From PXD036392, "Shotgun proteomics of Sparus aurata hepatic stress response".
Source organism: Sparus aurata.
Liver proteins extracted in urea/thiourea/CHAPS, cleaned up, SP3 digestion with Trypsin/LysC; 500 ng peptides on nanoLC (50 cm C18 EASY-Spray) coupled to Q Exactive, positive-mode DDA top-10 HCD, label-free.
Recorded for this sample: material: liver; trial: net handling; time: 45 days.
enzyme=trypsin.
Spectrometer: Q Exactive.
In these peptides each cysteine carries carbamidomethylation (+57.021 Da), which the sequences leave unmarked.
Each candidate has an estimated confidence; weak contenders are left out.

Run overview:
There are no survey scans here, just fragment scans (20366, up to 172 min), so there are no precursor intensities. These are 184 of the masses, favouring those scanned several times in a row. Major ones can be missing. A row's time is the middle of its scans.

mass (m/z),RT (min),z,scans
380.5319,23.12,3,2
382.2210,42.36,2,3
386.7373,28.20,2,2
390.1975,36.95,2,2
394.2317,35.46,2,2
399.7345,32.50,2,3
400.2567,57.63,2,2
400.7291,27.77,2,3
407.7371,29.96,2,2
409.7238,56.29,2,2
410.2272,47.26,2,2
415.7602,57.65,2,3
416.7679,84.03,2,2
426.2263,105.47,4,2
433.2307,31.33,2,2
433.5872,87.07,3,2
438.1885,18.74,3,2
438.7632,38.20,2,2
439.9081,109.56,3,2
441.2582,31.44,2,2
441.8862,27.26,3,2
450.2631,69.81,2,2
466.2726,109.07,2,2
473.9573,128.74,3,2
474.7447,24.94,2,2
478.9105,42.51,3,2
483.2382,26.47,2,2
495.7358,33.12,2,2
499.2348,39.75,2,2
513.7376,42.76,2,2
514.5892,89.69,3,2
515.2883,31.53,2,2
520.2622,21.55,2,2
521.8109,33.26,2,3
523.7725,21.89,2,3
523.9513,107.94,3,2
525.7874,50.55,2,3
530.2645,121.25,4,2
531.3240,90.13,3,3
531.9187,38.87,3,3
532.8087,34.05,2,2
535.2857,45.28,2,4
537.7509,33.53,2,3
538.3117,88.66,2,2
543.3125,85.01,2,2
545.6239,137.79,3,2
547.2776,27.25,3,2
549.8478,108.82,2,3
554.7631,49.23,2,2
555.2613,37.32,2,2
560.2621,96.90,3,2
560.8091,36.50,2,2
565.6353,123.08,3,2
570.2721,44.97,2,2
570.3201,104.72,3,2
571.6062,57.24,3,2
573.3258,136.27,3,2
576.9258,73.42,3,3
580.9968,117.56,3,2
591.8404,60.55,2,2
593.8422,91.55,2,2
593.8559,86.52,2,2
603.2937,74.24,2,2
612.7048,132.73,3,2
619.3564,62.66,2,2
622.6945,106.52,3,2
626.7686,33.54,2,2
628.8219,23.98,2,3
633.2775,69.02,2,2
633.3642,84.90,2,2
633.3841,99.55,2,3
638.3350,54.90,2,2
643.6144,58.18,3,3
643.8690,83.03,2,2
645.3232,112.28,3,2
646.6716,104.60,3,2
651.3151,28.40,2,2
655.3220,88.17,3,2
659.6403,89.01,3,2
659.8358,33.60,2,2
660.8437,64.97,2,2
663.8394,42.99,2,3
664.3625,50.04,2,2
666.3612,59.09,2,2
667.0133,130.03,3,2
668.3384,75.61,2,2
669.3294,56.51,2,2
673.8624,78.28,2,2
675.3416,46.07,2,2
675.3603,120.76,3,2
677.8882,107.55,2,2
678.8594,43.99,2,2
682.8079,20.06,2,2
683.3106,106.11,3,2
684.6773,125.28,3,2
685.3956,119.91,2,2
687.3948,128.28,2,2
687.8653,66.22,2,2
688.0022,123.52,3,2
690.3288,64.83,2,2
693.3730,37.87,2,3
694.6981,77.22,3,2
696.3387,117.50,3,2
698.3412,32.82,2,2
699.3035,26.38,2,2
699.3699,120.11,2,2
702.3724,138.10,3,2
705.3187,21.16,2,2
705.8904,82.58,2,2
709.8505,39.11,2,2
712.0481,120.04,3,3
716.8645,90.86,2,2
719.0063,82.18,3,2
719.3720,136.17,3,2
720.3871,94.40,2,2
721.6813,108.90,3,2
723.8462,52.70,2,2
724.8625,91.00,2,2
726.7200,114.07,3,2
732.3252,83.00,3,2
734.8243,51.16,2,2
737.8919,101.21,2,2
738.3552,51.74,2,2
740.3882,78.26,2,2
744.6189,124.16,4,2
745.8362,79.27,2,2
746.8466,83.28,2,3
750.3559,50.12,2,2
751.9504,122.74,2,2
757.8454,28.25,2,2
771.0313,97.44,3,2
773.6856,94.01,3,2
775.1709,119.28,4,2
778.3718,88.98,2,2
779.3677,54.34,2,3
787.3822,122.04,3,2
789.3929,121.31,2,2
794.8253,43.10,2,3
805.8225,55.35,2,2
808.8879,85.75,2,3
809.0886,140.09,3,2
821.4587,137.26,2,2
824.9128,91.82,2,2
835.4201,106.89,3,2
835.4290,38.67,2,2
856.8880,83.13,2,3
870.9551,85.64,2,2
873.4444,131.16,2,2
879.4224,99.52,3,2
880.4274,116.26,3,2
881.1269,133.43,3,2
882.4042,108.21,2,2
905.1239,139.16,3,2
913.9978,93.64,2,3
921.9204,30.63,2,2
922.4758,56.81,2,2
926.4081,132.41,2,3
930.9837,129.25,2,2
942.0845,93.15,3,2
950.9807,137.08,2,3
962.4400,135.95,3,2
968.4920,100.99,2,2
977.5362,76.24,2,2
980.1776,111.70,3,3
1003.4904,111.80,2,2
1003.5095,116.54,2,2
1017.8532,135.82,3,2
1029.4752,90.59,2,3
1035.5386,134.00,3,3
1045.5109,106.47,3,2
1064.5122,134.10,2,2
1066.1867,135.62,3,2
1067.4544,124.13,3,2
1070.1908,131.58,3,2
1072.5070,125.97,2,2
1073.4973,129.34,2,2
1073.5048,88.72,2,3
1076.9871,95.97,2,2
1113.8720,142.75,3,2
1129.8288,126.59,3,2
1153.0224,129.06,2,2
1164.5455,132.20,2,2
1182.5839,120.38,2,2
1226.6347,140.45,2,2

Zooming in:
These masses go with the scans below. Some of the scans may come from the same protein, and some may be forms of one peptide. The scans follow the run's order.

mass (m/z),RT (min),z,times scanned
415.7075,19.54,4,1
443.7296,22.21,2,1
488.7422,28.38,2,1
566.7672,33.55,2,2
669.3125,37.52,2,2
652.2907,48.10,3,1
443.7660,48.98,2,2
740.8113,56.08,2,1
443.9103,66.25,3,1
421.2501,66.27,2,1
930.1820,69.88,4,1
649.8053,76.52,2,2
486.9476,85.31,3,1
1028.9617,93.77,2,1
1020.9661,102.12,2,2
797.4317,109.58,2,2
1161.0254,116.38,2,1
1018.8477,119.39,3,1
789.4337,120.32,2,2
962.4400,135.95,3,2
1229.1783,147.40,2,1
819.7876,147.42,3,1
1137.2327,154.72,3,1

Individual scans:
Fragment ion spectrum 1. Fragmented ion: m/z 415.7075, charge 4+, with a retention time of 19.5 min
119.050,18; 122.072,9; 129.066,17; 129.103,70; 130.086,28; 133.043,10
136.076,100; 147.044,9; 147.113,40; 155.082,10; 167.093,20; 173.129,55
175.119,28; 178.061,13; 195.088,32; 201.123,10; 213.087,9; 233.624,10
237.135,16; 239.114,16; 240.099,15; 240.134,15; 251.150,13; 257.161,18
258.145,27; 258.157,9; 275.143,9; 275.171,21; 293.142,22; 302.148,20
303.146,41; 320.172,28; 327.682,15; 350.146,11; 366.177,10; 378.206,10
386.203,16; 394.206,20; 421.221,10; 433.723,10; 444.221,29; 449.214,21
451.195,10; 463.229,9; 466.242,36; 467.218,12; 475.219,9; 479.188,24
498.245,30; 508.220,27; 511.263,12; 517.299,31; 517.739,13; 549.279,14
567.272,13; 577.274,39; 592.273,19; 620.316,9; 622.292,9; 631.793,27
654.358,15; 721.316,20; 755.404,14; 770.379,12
Candidate sequences:
- YREQAQETHLEQK (prob. 99%)
Identified fragments:
mz,ion
129.10,y(1)-H2O
130.09,y(1)-NH3
136.08,imm. Y
147.11,y(1)
257.16,y(2)-H2O
258.15,y(2)-NH3
275.17,y(2)
303.15,b(2)-NH3
320.17,b(2)
327.68,y(5)²⁺
378.21,y(6)²⁺
386.20,y(3)-H2O
421.22,a(3)
433.72,y(7)-H2O²⁺
449.21,b(3)
498.25,y(8)-NH3²⁺
517.30,y(4)
549.28,a(4)
577.27,b(4)
654.36,y(5)
755.40,y(6)
Probably mixed in: VHEQQLGEM[Oxidation]R (3+, m/z 414.87): y(1) 175.12, b(2) 237.14, b(3) 366.18, y(3) 451.20, y(4) 508.22, b(5) 622.29

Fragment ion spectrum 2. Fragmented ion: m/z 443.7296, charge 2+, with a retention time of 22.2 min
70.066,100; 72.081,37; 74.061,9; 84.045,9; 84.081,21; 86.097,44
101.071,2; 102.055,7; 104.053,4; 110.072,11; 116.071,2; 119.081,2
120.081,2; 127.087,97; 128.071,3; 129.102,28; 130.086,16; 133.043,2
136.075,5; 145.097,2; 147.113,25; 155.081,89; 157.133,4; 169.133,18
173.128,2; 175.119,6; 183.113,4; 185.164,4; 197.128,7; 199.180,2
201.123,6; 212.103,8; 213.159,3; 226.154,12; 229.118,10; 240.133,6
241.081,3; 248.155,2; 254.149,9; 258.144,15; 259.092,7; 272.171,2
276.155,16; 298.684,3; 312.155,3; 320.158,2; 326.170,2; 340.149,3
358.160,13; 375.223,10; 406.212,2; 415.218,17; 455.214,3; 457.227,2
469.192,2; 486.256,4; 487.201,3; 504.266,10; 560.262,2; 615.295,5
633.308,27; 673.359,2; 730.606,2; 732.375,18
Candidate sequences:
- GPVEEVEK (prob. 99%)
Identified fragments:
mz,ion
70.07,imm. P
72.08,imm. V
84.05,imm. E-H2O
84.08,imm. K-NH3
102.06,imm. E
127.09,a(2)
129.10,y(1)-H2O
130.09,y(1)-NH3
147.11,y(1)
155.08,b(2)
169.13,PV-CO internal
197.13,PV internal
201.12,VE-CO internal
226.15,a(3)
229.12,VE internal
241.08,EE-H2O internal
254.15,b(3)
258.14,y(2)-H2O
259.09,EE internal
276.16,y(2)
326.17,PVE internal
340.15,VEE-H2O internal
358.16,VEE internal
375.22,y(3)
406.21,y(7)-H2O²⁺
415.22,y(7)²⁺
455.21,PVEE internal
457.23,VEEV internal
486.26,y(4)-H2O
487.20,EEVE internal
504.27,y(4)
615.30,y(5)-H2O
633.31,y(5)
732.38,y(6)

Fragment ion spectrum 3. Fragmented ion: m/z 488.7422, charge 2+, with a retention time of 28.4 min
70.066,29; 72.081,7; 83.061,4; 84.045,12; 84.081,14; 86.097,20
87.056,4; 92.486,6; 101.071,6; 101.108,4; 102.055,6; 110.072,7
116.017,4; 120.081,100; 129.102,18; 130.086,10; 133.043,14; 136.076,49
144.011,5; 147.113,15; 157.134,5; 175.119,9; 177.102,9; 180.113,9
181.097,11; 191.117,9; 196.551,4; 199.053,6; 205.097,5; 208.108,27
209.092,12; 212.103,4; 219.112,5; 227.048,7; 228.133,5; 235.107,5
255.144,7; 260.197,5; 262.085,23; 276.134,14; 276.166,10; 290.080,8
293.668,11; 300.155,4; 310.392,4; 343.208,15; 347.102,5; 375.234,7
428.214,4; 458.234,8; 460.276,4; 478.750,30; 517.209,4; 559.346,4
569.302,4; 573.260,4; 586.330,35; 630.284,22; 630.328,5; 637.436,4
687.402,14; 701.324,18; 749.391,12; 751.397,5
Candidate sequences:
- CEGAVEALK (prob. 99%)
Identified fragments:
mz,ion
72.08,imm. V
84.05,imm. E-H2O
84.08,imm. K-NH3
86.10,imm. L/I
101.11,imm. K
102.06,imm. E
129.10,y(1)-H2O
130.09,y(1)-NH3
133.04,a(1)
147.11,y(1)
260.20,y(2)
262.09,a(2)
290.08,b(2)
347.10,b(3)
460.28,y(4)
517.21,b(5)
559.35,y(5)
687.40,y(7)

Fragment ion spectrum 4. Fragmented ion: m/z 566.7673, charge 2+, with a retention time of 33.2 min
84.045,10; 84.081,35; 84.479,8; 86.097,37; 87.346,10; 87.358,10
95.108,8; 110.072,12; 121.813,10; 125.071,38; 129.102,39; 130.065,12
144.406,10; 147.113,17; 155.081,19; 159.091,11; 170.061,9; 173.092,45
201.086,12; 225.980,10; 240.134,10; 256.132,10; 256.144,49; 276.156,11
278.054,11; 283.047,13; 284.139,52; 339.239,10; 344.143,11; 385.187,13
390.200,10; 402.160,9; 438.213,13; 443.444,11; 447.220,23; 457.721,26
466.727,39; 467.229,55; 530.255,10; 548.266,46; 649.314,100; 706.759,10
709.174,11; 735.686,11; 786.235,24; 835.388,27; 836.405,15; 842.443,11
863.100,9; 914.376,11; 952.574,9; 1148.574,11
Candidate sequences:
- EAPWTTGNEK (prob. 99%)
Identified fragments:
mz,ion
84.05,imm. E-H2O
84.08,imm. K-NH3
129.10,y(1)-H2O
147.11,y(1)
159.09,imm. W
173.09,a(2)
201.09,b(2)
276.16,y(2)
385.19,PWT internal
390.20,y(3)
402.16,TGNE internal
447.22,y(4)
457.72,y(8)-H2O²⁺
466.73,y(8)²⁺
530.26,y(5)-H2O
548.27,y(5)
649.31,y(6)
835.39,y(7)

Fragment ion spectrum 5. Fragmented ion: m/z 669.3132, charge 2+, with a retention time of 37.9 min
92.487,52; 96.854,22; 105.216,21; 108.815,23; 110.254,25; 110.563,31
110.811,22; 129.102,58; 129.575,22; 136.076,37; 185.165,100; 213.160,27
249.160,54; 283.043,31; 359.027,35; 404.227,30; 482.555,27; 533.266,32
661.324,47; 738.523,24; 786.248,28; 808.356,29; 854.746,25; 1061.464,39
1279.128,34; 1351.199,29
Candidate sequences:
- LVGEMM[Oxidation]QETGAR (prob. 85%)
Identified fragments:
mz,ion
185.17,a(2)
213.16,b(2)
404.23,y(4)
533.27,y(5)
661.32,y(6)
808.36,y(7)
1061.46,y(10)-CH4SO

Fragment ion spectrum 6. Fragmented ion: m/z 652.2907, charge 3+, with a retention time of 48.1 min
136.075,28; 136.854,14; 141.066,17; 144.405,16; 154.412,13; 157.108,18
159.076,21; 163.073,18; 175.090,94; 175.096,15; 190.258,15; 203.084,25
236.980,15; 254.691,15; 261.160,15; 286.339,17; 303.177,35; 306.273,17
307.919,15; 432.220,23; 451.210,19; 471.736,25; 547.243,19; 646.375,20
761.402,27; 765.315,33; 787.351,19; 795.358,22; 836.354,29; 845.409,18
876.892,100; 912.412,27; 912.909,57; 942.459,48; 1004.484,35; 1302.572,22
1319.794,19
Candidate sequences:
- MAYMRPPGGSAASMDEQR (prob. 99%)
Identified fragments:
mz,ion
136.08,imm. Y
141.07,SA-H2O internal
157.11,y(1)-H2O
159.08,SA internal
175.09,a(2)
203.08,b(2)
303.18,y(2)
432.22,y(3)
451.21,YMR internal
547.24,y(4)
765.32,y(6)
795.36,y(15)²⁺
836.35,y(7)
876.89,y(16)²⁺
912.41,y(17)²⁺
912.91,y(17)²⁺ 13C
1302.57,y(13)

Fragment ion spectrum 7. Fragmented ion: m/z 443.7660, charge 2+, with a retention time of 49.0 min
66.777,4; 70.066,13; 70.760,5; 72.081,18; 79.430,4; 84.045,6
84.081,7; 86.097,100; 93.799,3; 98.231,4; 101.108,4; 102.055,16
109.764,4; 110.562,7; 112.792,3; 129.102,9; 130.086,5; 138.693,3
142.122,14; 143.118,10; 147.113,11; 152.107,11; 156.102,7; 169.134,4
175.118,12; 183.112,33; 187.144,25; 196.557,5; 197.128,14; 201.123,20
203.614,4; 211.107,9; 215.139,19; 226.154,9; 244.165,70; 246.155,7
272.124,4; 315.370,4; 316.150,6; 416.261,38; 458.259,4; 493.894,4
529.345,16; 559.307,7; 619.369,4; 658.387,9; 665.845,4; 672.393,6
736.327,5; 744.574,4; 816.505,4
Candidate sequences:
- LTITVDPK (prob. 99%)
Identified fragments:
mz,ion
70.07,imm. P
72.08,imm. V
84.08,imm. K-NH3
86.10,imm. L/I
101.11,imm. K
129.10,y(1)-H2O
130.09,y(1)-NH3
147.11,y(1)
183.11,TV-H2O internal
187.14,a(2)
197.13,b(2)-H2O
201.12,TV internal
215.14,b(2)
226.15,y(2)-H2O
244.17,y(2)
316.15,TVD internal
458.26,y(4)
559.31,y(5)
672.39,y(6)

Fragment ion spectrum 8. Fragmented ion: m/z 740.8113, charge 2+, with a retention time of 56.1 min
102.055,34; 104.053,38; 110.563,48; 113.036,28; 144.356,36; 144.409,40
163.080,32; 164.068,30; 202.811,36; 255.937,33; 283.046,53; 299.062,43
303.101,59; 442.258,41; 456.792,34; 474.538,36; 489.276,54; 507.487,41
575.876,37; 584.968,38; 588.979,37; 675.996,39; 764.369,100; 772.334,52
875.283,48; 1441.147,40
Candidate sequences:
- [Acetyl]-MEANNDGSMSQVR (prob. 90%)
Identified fragments:
mz,ion
102.06,imm. E
104.05,imm. M
303.10,b(2)
489.28,y(4)
764.37,y(7)

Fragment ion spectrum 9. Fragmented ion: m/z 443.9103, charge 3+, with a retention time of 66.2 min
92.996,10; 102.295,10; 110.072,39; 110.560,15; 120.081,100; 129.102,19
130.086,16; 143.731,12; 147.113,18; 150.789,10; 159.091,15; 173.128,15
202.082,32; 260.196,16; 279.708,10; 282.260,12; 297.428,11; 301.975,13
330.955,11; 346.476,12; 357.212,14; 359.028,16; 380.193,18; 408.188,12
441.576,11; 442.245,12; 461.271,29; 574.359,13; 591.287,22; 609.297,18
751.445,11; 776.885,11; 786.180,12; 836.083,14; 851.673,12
Candidate sequences:
- LEHASAFLSNLK (prob. 99%)
Identified fragments:
mz,ion
110.07,imm. H
120.08,imm. F
129.10,y(1)-H2O
130.09,y(1)-NH3
147.11,y(1)
202.08,SN internal
260.20,y(2)
357.21,y(3)-NH3
380.19,b(3)
461.27,y(4)
574.36,y(5)
591.29,b(6)-H2O
609.30,b(6)

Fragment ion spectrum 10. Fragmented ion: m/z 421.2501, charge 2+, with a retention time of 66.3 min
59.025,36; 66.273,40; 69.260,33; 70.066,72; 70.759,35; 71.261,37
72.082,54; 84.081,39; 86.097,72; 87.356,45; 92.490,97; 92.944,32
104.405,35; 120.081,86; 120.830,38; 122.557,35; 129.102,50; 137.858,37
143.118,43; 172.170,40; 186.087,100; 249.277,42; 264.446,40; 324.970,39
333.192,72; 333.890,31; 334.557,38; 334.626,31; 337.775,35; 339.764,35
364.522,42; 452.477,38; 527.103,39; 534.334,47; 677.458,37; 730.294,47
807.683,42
Candidate sequences:
- ANIPIWK (prob. 80%)
Identified fragments:
mz,ion
70.07,imm. P
84.08,imm. K-NH3
86.10,imm. L/I
129.10,y(1)-H2O
186.09,b(2)
333.19,y(2)

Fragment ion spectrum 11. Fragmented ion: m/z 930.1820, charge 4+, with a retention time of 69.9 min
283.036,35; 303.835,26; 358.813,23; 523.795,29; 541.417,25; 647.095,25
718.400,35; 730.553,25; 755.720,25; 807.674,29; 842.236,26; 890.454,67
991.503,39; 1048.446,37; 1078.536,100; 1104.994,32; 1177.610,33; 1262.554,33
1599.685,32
Candidate sequences:
- DSLTGNTSHGQNTSHSLDNELTSGSVSTGDSGVQSLK (prob. 60%)
Identified fragments:
mz,ion
718.40,y(7)
890.45,y(9)
991.50,y(10)
1048.45,b(20)²⁺
1078.54,y(11)
1104.99,b(21)²⁺
1177.61,y(12)
1262.55,b(25)-NH3²⁺

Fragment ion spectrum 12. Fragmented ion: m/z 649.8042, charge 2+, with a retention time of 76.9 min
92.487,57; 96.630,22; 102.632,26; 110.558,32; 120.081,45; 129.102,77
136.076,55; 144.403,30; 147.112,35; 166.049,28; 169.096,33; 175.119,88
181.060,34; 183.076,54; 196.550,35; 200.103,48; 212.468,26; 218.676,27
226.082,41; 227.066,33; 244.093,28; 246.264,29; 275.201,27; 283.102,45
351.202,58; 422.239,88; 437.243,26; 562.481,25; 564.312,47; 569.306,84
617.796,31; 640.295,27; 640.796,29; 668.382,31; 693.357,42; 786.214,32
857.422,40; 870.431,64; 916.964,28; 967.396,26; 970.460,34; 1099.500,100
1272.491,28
Candidate sequences:
- QDGQSDVFAGFK (prob. 99%)
Identified fragments:
mz,ion
120.08,imm. F
129.10,y(1)-H2O
147.11,y(1)
226.08,b(2)-H2O
227.07,b(2)-NH3
244.09,b(2)
283.10,b(3)-H2O
351.20,y(3)
422.24,y(4)
569.31,y(5)
640.80,p-H2O²⁺
870.43,y(8)

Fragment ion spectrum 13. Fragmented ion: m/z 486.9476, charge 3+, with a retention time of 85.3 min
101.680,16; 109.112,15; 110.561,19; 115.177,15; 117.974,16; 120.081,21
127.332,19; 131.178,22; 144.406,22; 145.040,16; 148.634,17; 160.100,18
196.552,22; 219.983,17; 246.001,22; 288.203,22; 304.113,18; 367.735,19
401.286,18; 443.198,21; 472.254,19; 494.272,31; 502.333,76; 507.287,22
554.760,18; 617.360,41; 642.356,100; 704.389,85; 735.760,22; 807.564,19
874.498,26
Candidate sequences:
- ERSVLGISDTLIR (prob. 99%)
Identified fragments:
mz,ion
288.20,y(2)
304.11,SDT internal
401.29,y(3)
472.25,b(4)
502.33,y(4)
617.36,y(5)
642.36,b(6)
704.39,y(6)
874.50,y(8)

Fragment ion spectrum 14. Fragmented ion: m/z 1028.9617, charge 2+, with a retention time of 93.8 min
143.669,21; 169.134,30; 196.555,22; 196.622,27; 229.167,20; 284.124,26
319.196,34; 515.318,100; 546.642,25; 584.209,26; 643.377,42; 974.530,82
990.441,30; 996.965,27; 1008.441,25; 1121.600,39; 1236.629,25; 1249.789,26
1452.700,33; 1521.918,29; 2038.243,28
Candidate sequences:
- APDM[Oxidation]SSSEDFPSFGAPVATK (prob. 90%)
Identified fragments:
mz,ion
284.12,b(3)
319.20,y(3)
515.32,y(5)
643.38,y(7)
974.53,y(10)
996.97,p-CH4SO²⁺
1121.60,y(11)
1236.63,y(12)
1452.70,y(14)

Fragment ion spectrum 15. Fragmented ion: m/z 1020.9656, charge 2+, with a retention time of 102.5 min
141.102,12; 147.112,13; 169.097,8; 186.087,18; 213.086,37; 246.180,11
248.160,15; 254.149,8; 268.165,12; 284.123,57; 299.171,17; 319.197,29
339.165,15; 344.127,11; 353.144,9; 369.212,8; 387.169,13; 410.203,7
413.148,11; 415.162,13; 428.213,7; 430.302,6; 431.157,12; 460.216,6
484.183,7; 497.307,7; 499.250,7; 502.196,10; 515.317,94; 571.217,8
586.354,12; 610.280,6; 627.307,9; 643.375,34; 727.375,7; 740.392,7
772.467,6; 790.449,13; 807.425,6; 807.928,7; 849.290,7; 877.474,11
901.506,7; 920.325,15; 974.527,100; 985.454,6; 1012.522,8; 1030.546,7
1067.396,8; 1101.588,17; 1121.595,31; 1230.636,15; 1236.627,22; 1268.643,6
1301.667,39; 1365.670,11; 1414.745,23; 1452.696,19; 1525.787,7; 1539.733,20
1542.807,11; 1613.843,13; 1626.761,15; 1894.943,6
Compared with scan 14, this peptide measures about 15.99 Da lighter. The peaks in common include scan 14's b(3), y(3), y(5), y(7), y(10), y(11), y(12) and y(14).
Candidate sequences:
- APDMSSSEDFPSFGAPVATK (prob. 99%)
Identified fragments:
mz,ion
141.10,a(2)
147.11,y(1)
169.10,b(2)
213.09,PD internal
248.16,y(2)
268.17,APV internal
284.12,b(3)
319.20,y(3)
344.13,PDM internal
369.21,PVAT internal
387.17,a(4)
415.16,b(4)
431.16,PDMS internal
460.22,PSFGA internal
484.18,b(5)-H2O
497.31,y(5)-H2O
502.20,b(5)
515.32,y(5)
571.22,b(6)-H2O
586.35,y(6)
643.38,y(7)
790.45,y(8)
877.47,y(9)
920.33,b(9)
974.53,y(10)
1067.40,b(10)
1121.60,y(11)
1236.63,y(12)
1365.67,y(13)
1452.70,y(14)
1539.73,y(15)
1626.76,y(16)

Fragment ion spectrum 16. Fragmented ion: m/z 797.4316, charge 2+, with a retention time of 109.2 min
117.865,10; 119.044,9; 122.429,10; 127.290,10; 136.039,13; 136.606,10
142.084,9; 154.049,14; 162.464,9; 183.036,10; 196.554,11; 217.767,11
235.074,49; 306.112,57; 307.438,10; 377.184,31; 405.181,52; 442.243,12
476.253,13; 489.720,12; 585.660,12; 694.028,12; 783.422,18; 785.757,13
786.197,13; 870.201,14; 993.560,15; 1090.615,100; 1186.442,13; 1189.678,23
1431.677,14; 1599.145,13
Candidate sequences:
- SM[Oxidation]AVVPPISLSTTFK (prob. 90%)
Identified fragments:
mz,ion
235.07,b(2)
306.11,b(3)
377.18,a(4)
405.18,b(4)
783.42,y(7)
993.56,y(9)
1090.62,y(10)
1189.68,y(11)

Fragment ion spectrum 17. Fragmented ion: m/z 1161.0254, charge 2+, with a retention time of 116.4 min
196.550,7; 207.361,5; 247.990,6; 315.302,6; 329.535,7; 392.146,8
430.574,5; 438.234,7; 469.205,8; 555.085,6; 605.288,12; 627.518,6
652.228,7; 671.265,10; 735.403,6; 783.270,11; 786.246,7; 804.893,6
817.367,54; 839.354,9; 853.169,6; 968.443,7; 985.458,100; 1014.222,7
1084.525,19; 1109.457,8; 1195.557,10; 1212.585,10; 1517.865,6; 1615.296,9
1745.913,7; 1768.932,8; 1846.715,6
Candidate sequences:
- MMDEFEVNIQVPAPDQQSDK (prob. 90%)
Identified fragments:
mz,ion
392.15,DEF internal
469.21,PDQQ internal
605.29,y(5)
671.27,PDQQSD internal
783.27,b(6)
817.37,y(7)
985.46,y(9)
1084.53,y(10)
1109.46,b(9)
1195.56,y(11)-NH3
1212.59,y(11)

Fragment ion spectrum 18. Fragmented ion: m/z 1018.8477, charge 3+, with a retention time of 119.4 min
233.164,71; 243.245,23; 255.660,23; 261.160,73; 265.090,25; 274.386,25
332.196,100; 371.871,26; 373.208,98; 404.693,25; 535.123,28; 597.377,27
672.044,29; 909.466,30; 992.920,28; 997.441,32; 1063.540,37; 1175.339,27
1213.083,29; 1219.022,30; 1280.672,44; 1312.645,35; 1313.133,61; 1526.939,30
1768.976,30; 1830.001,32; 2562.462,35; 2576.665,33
Candidate sequences:
- IFAVAESLGGYESLAEHPAIMTHASVPEK (prob. 90%)
Identified fragments:
mz,ion
233.16,a(2)
261.16,b(2)
332.20,b(3)
373.21,y(3)
909.47,y(17)²⁺
1213.08,b(23)²⁺
1280.67,y(12)
1312.65,y(25)²⁺

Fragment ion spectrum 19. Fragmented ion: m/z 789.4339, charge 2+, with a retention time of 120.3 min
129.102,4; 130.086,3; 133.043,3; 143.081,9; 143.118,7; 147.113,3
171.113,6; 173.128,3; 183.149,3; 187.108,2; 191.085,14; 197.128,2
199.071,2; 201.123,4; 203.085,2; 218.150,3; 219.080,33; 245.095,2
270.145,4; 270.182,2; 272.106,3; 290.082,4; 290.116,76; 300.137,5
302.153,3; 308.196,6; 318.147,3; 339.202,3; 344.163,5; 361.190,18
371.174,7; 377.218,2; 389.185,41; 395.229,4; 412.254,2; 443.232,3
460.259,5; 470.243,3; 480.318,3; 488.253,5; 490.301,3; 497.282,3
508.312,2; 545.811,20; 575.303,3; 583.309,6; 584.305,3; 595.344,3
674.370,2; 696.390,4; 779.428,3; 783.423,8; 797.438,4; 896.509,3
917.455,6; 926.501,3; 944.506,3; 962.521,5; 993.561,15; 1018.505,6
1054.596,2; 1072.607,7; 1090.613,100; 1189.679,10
Relative to scan 16, this peptide measures about 16.00 Da lighter. Recurring here: that scan's y(7), y(9), y(10) and y(11). Shifted by that mass: scan 16's b(2) to 219.08, b(3) to 290.12, b(4) to 389.19.
Candidate sequences:
- SMAVVPPISLSTTFK (prob. 99%)
Identified fragments:
mz,ion
129.10,y(1)-H2O
130.09,y(1)-NH3
143.12,AV-CO internal
147.11,y(1)
171.11,AV internal
173.13,IS-CO internal
191.09,a(2)
197.13,VP internal
201.12,IS internal
203.09,MA internal
219.08,b(2)
270.18,AVV internal
272.11,b(3)-H2O
290.12,b(3)
302.15,MAV internal
308.20,PPI internal
361.19,a(4)
371.17,b(4)-H2O
377.22,y(3)-H2O
389.19,b(4)
395.23,y(3)
460.26,a(5)
470.24,b(5)-H2O
488.25,b(5)
497.28,y(9)²⁺
508.31,PPISL internal
545.81,y(10)²⁺
583.31,y(5)
595.34,y(11)²⁺
696.39,y(6)
783.42,y(7)
896.51,y(8)
993.56,y(9)
1072.61,y(10)-H2O
1090.61,y(10)
1189.68,y(11)

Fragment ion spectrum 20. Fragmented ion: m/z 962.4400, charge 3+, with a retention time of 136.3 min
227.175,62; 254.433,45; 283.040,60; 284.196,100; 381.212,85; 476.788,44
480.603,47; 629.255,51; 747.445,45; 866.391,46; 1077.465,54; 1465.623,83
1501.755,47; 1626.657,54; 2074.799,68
Candidate sequences:
- ILGIVENMSGFVCPHCSECSNIFSK (prob. 60%)
Identified fragments:
mz,ion
227.18,b(2)
284.20,b(3)
381.21,y(3)
1465.62,y(12)

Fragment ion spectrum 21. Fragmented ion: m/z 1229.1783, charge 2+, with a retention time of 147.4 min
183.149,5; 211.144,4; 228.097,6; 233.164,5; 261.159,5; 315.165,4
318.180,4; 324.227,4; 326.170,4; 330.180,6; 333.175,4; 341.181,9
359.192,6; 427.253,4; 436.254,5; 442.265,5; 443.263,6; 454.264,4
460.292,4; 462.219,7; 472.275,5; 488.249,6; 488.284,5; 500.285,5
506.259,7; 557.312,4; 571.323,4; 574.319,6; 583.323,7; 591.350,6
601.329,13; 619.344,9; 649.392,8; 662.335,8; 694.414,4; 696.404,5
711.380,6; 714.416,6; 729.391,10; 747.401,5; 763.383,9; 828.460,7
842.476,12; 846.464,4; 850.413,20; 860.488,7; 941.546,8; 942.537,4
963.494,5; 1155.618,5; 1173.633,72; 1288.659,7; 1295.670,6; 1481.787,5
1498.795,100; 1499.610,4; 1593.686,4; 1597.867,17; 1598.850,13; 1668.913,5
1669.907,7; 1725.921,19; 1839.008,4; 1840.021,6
Candidate sequences:
- LTGSIFLGAVPLDPLLSTSIEEGK (prob. 99%)
Identified fragments:
mz,ion
183.15,PL-CO internal
211.14,PL internal
233.16,IF-CO internal
261.16,IF internal
315.17,y(3)-H2O
318.18,FLG internal
324.23,PLL internal
326.17,PLD internal
333.18,y(3)
341.18,b(4)-H2O
359.19,b(4)
454.26,b(5)-H2O
462.22,y(4)
472.28,b(5)
591.35,a(6)
601.33,b(6)-H2O
619.34,b(6)
649.39,PLDPLL internal
662.34,y(6)
714.42,b(7)-H2O
763.38,y(7)
842.48,b(9)-H2O
850.41,y(8)
860.49,b(9)
941.55,b(10)-H2O
963.49,y(9)
1155.62,y(11)-H2O
1173.63,y(11)
1288.66,y(12)
1498.80,y(14)
1597.87,y(15)
1668.91,y(16)
1669.91,y(16) 13C
1725.92,y(17)
1839.01,y(18)
1840.02,y(18) 13C

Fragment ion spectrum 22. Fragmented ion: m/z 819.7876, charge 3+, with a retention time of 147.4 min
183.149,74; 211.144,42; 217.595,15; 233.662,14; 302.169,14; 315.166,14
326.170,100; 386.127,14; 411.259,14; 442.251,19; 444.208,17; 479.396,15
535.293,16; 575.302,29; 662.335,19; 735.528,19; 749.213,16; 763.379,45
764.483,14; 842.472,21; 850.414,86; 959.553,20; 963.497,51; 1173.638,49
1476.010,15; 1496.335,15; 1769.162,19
The same neutral mass as scan 21, at another charge and at about the same time. Recurring here: scan 21's y(6), y(7), y(8), y(9) and y(11).
Candidate sequences:
- LTGSIFLGAVPLDPLLSTSIEEGK (prob. 90%)
Identified fragments:
mz,ion
183.15,PL-CO internal
211.14,PL internal
302.17,LST internal
315.17,y(3)-H2O
326.17,PLD internal
411.26,PLLS internal
444.21,y(4)-H2O
575.30,y(5)
662.34,y(6)
763.38,y(7)
842.47,b(9)-H2O
850.41,y(8)
959.55,b(10)
963.50,y(9)
1173.64,y(11)

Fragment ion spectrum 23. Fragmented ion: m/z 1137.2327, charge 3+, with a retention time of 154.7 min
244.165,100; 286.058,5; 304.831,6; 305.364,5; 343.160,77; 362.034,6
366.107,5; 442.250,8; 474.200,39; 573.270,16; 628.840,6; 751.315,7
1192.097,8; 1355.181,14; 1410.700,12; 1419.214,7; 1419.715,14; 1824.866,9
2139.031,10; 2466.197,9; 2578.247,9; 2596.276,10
Candidate sequences:
- DVQMVQSQIEAIVTDLVSRMDYTEISVDPK (prob. 60%)
Identified fragments:
mz,ion
244.17,y(2)
343.16,b(3)
474.20,b(4)
573.27,b(5)
1355.18,y(24)²⁺
1410.70,y(25)-NH3²⁺
1419.21,y(25)²⁺
1419.72,y(25)²⁺ 13C

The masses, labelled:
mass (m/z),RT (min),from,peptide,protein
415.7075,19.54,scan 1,YREQAQETHLEQK,EIF3B
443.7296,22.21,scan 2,GPVEEVEK,HDLBP
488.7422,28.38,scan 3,CEGAVEALK,HDLBP
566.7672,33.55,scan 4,EAPWTTGNEK,HDLBP
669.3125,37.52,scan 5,LVGEMM[Oxidation]QETGAR,HDLBP
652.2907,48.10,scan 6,MAYMRPPGGSAASMDEQR,HDLBP
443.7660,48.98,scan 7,LTITVDPK,HDLBP
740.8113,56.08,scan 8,[Acetyl]-MEANNDGSMSQVR,NUBP2
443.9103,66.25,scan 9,LEHASAFLSNLK,CTH
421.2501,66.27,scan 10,ANIPIWK (uncertain),"Molybdenum cofactor synthesis 2 (A0A671VMX2), if the peptide is right"
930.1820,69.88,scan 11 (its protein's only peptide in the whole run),DSLTGNTSHGQNTSHSLDNELTSGSVSTGDSGVQSLK (uncertain),"SLC16A6, if the peptide is right (rests on one peptide)"
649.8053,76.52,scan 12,QDGQSDVFAGFK,CTH
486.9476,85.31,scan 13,ERSVLGISDTLIR,CTH
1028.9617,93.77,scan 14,APDM[Oxidation]SSSEDFPSFGAPVATK,HDLBP
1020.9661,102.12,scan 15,APDMSSSEDFPSFGAPVATK,HDLBP
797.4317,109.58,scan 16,SM[Oxidation]AVVPPISLSTTFK,CTH
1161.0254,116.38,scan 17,MMDEFEVNIQVPAPDQQSDK,HDLBP
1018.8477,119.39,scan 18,IFAVAESLGGYESLAEHPAIMTHASVPEK,CTH
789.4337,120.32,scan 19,SMAVVPPISLSTTFK,CTH
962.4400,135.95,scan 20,ILGIVENMSGFVCPHCSECSNIFSK (uncertain),"NUBP2, if the peptide is right"
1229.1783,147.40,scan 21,LTGSIFLGAVPLDPLLSTSIEEGK,NUBP2
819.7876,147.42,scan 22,LTGSIFLGAVPLDPLLSTSIEEGK,NUBP2
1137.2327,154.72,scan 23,DVQMVQSQIEAIVTDLVSRMDYTEISVDPK (uncertain),"HDLBP, if the peptide is right"

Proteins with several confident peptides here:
- Scans 2, 3, 4, 5, 6, 7, 14, 15 and 17: 8 peptides of Vigilin (HDLBP, A0A671VJ82). These scans cover residues 248-259, 708-715, 963-971, 1001-1020, 1058-1065, 1209-1226 and 1236-1265 of its 1274 residues. Scan 23 may belong here too.
- Scans 8, 21 and 22: 2 peptides of Nucleotide binding protein 2 (MinD homolog, E. coli) (NUBP2, A0A671WJT0). These scans cover residues 1-13 and 217-240 of its 269 residues. Scan 20 may belong here too.
- Scans 9, 12, 13, 16, 18 and 19: 5 peptides of Cystathionine gamma-lyase (CTH, A0A671Z3I2). These scans cover residues 7-18, 40-54 and 329-382 of its 461 residues.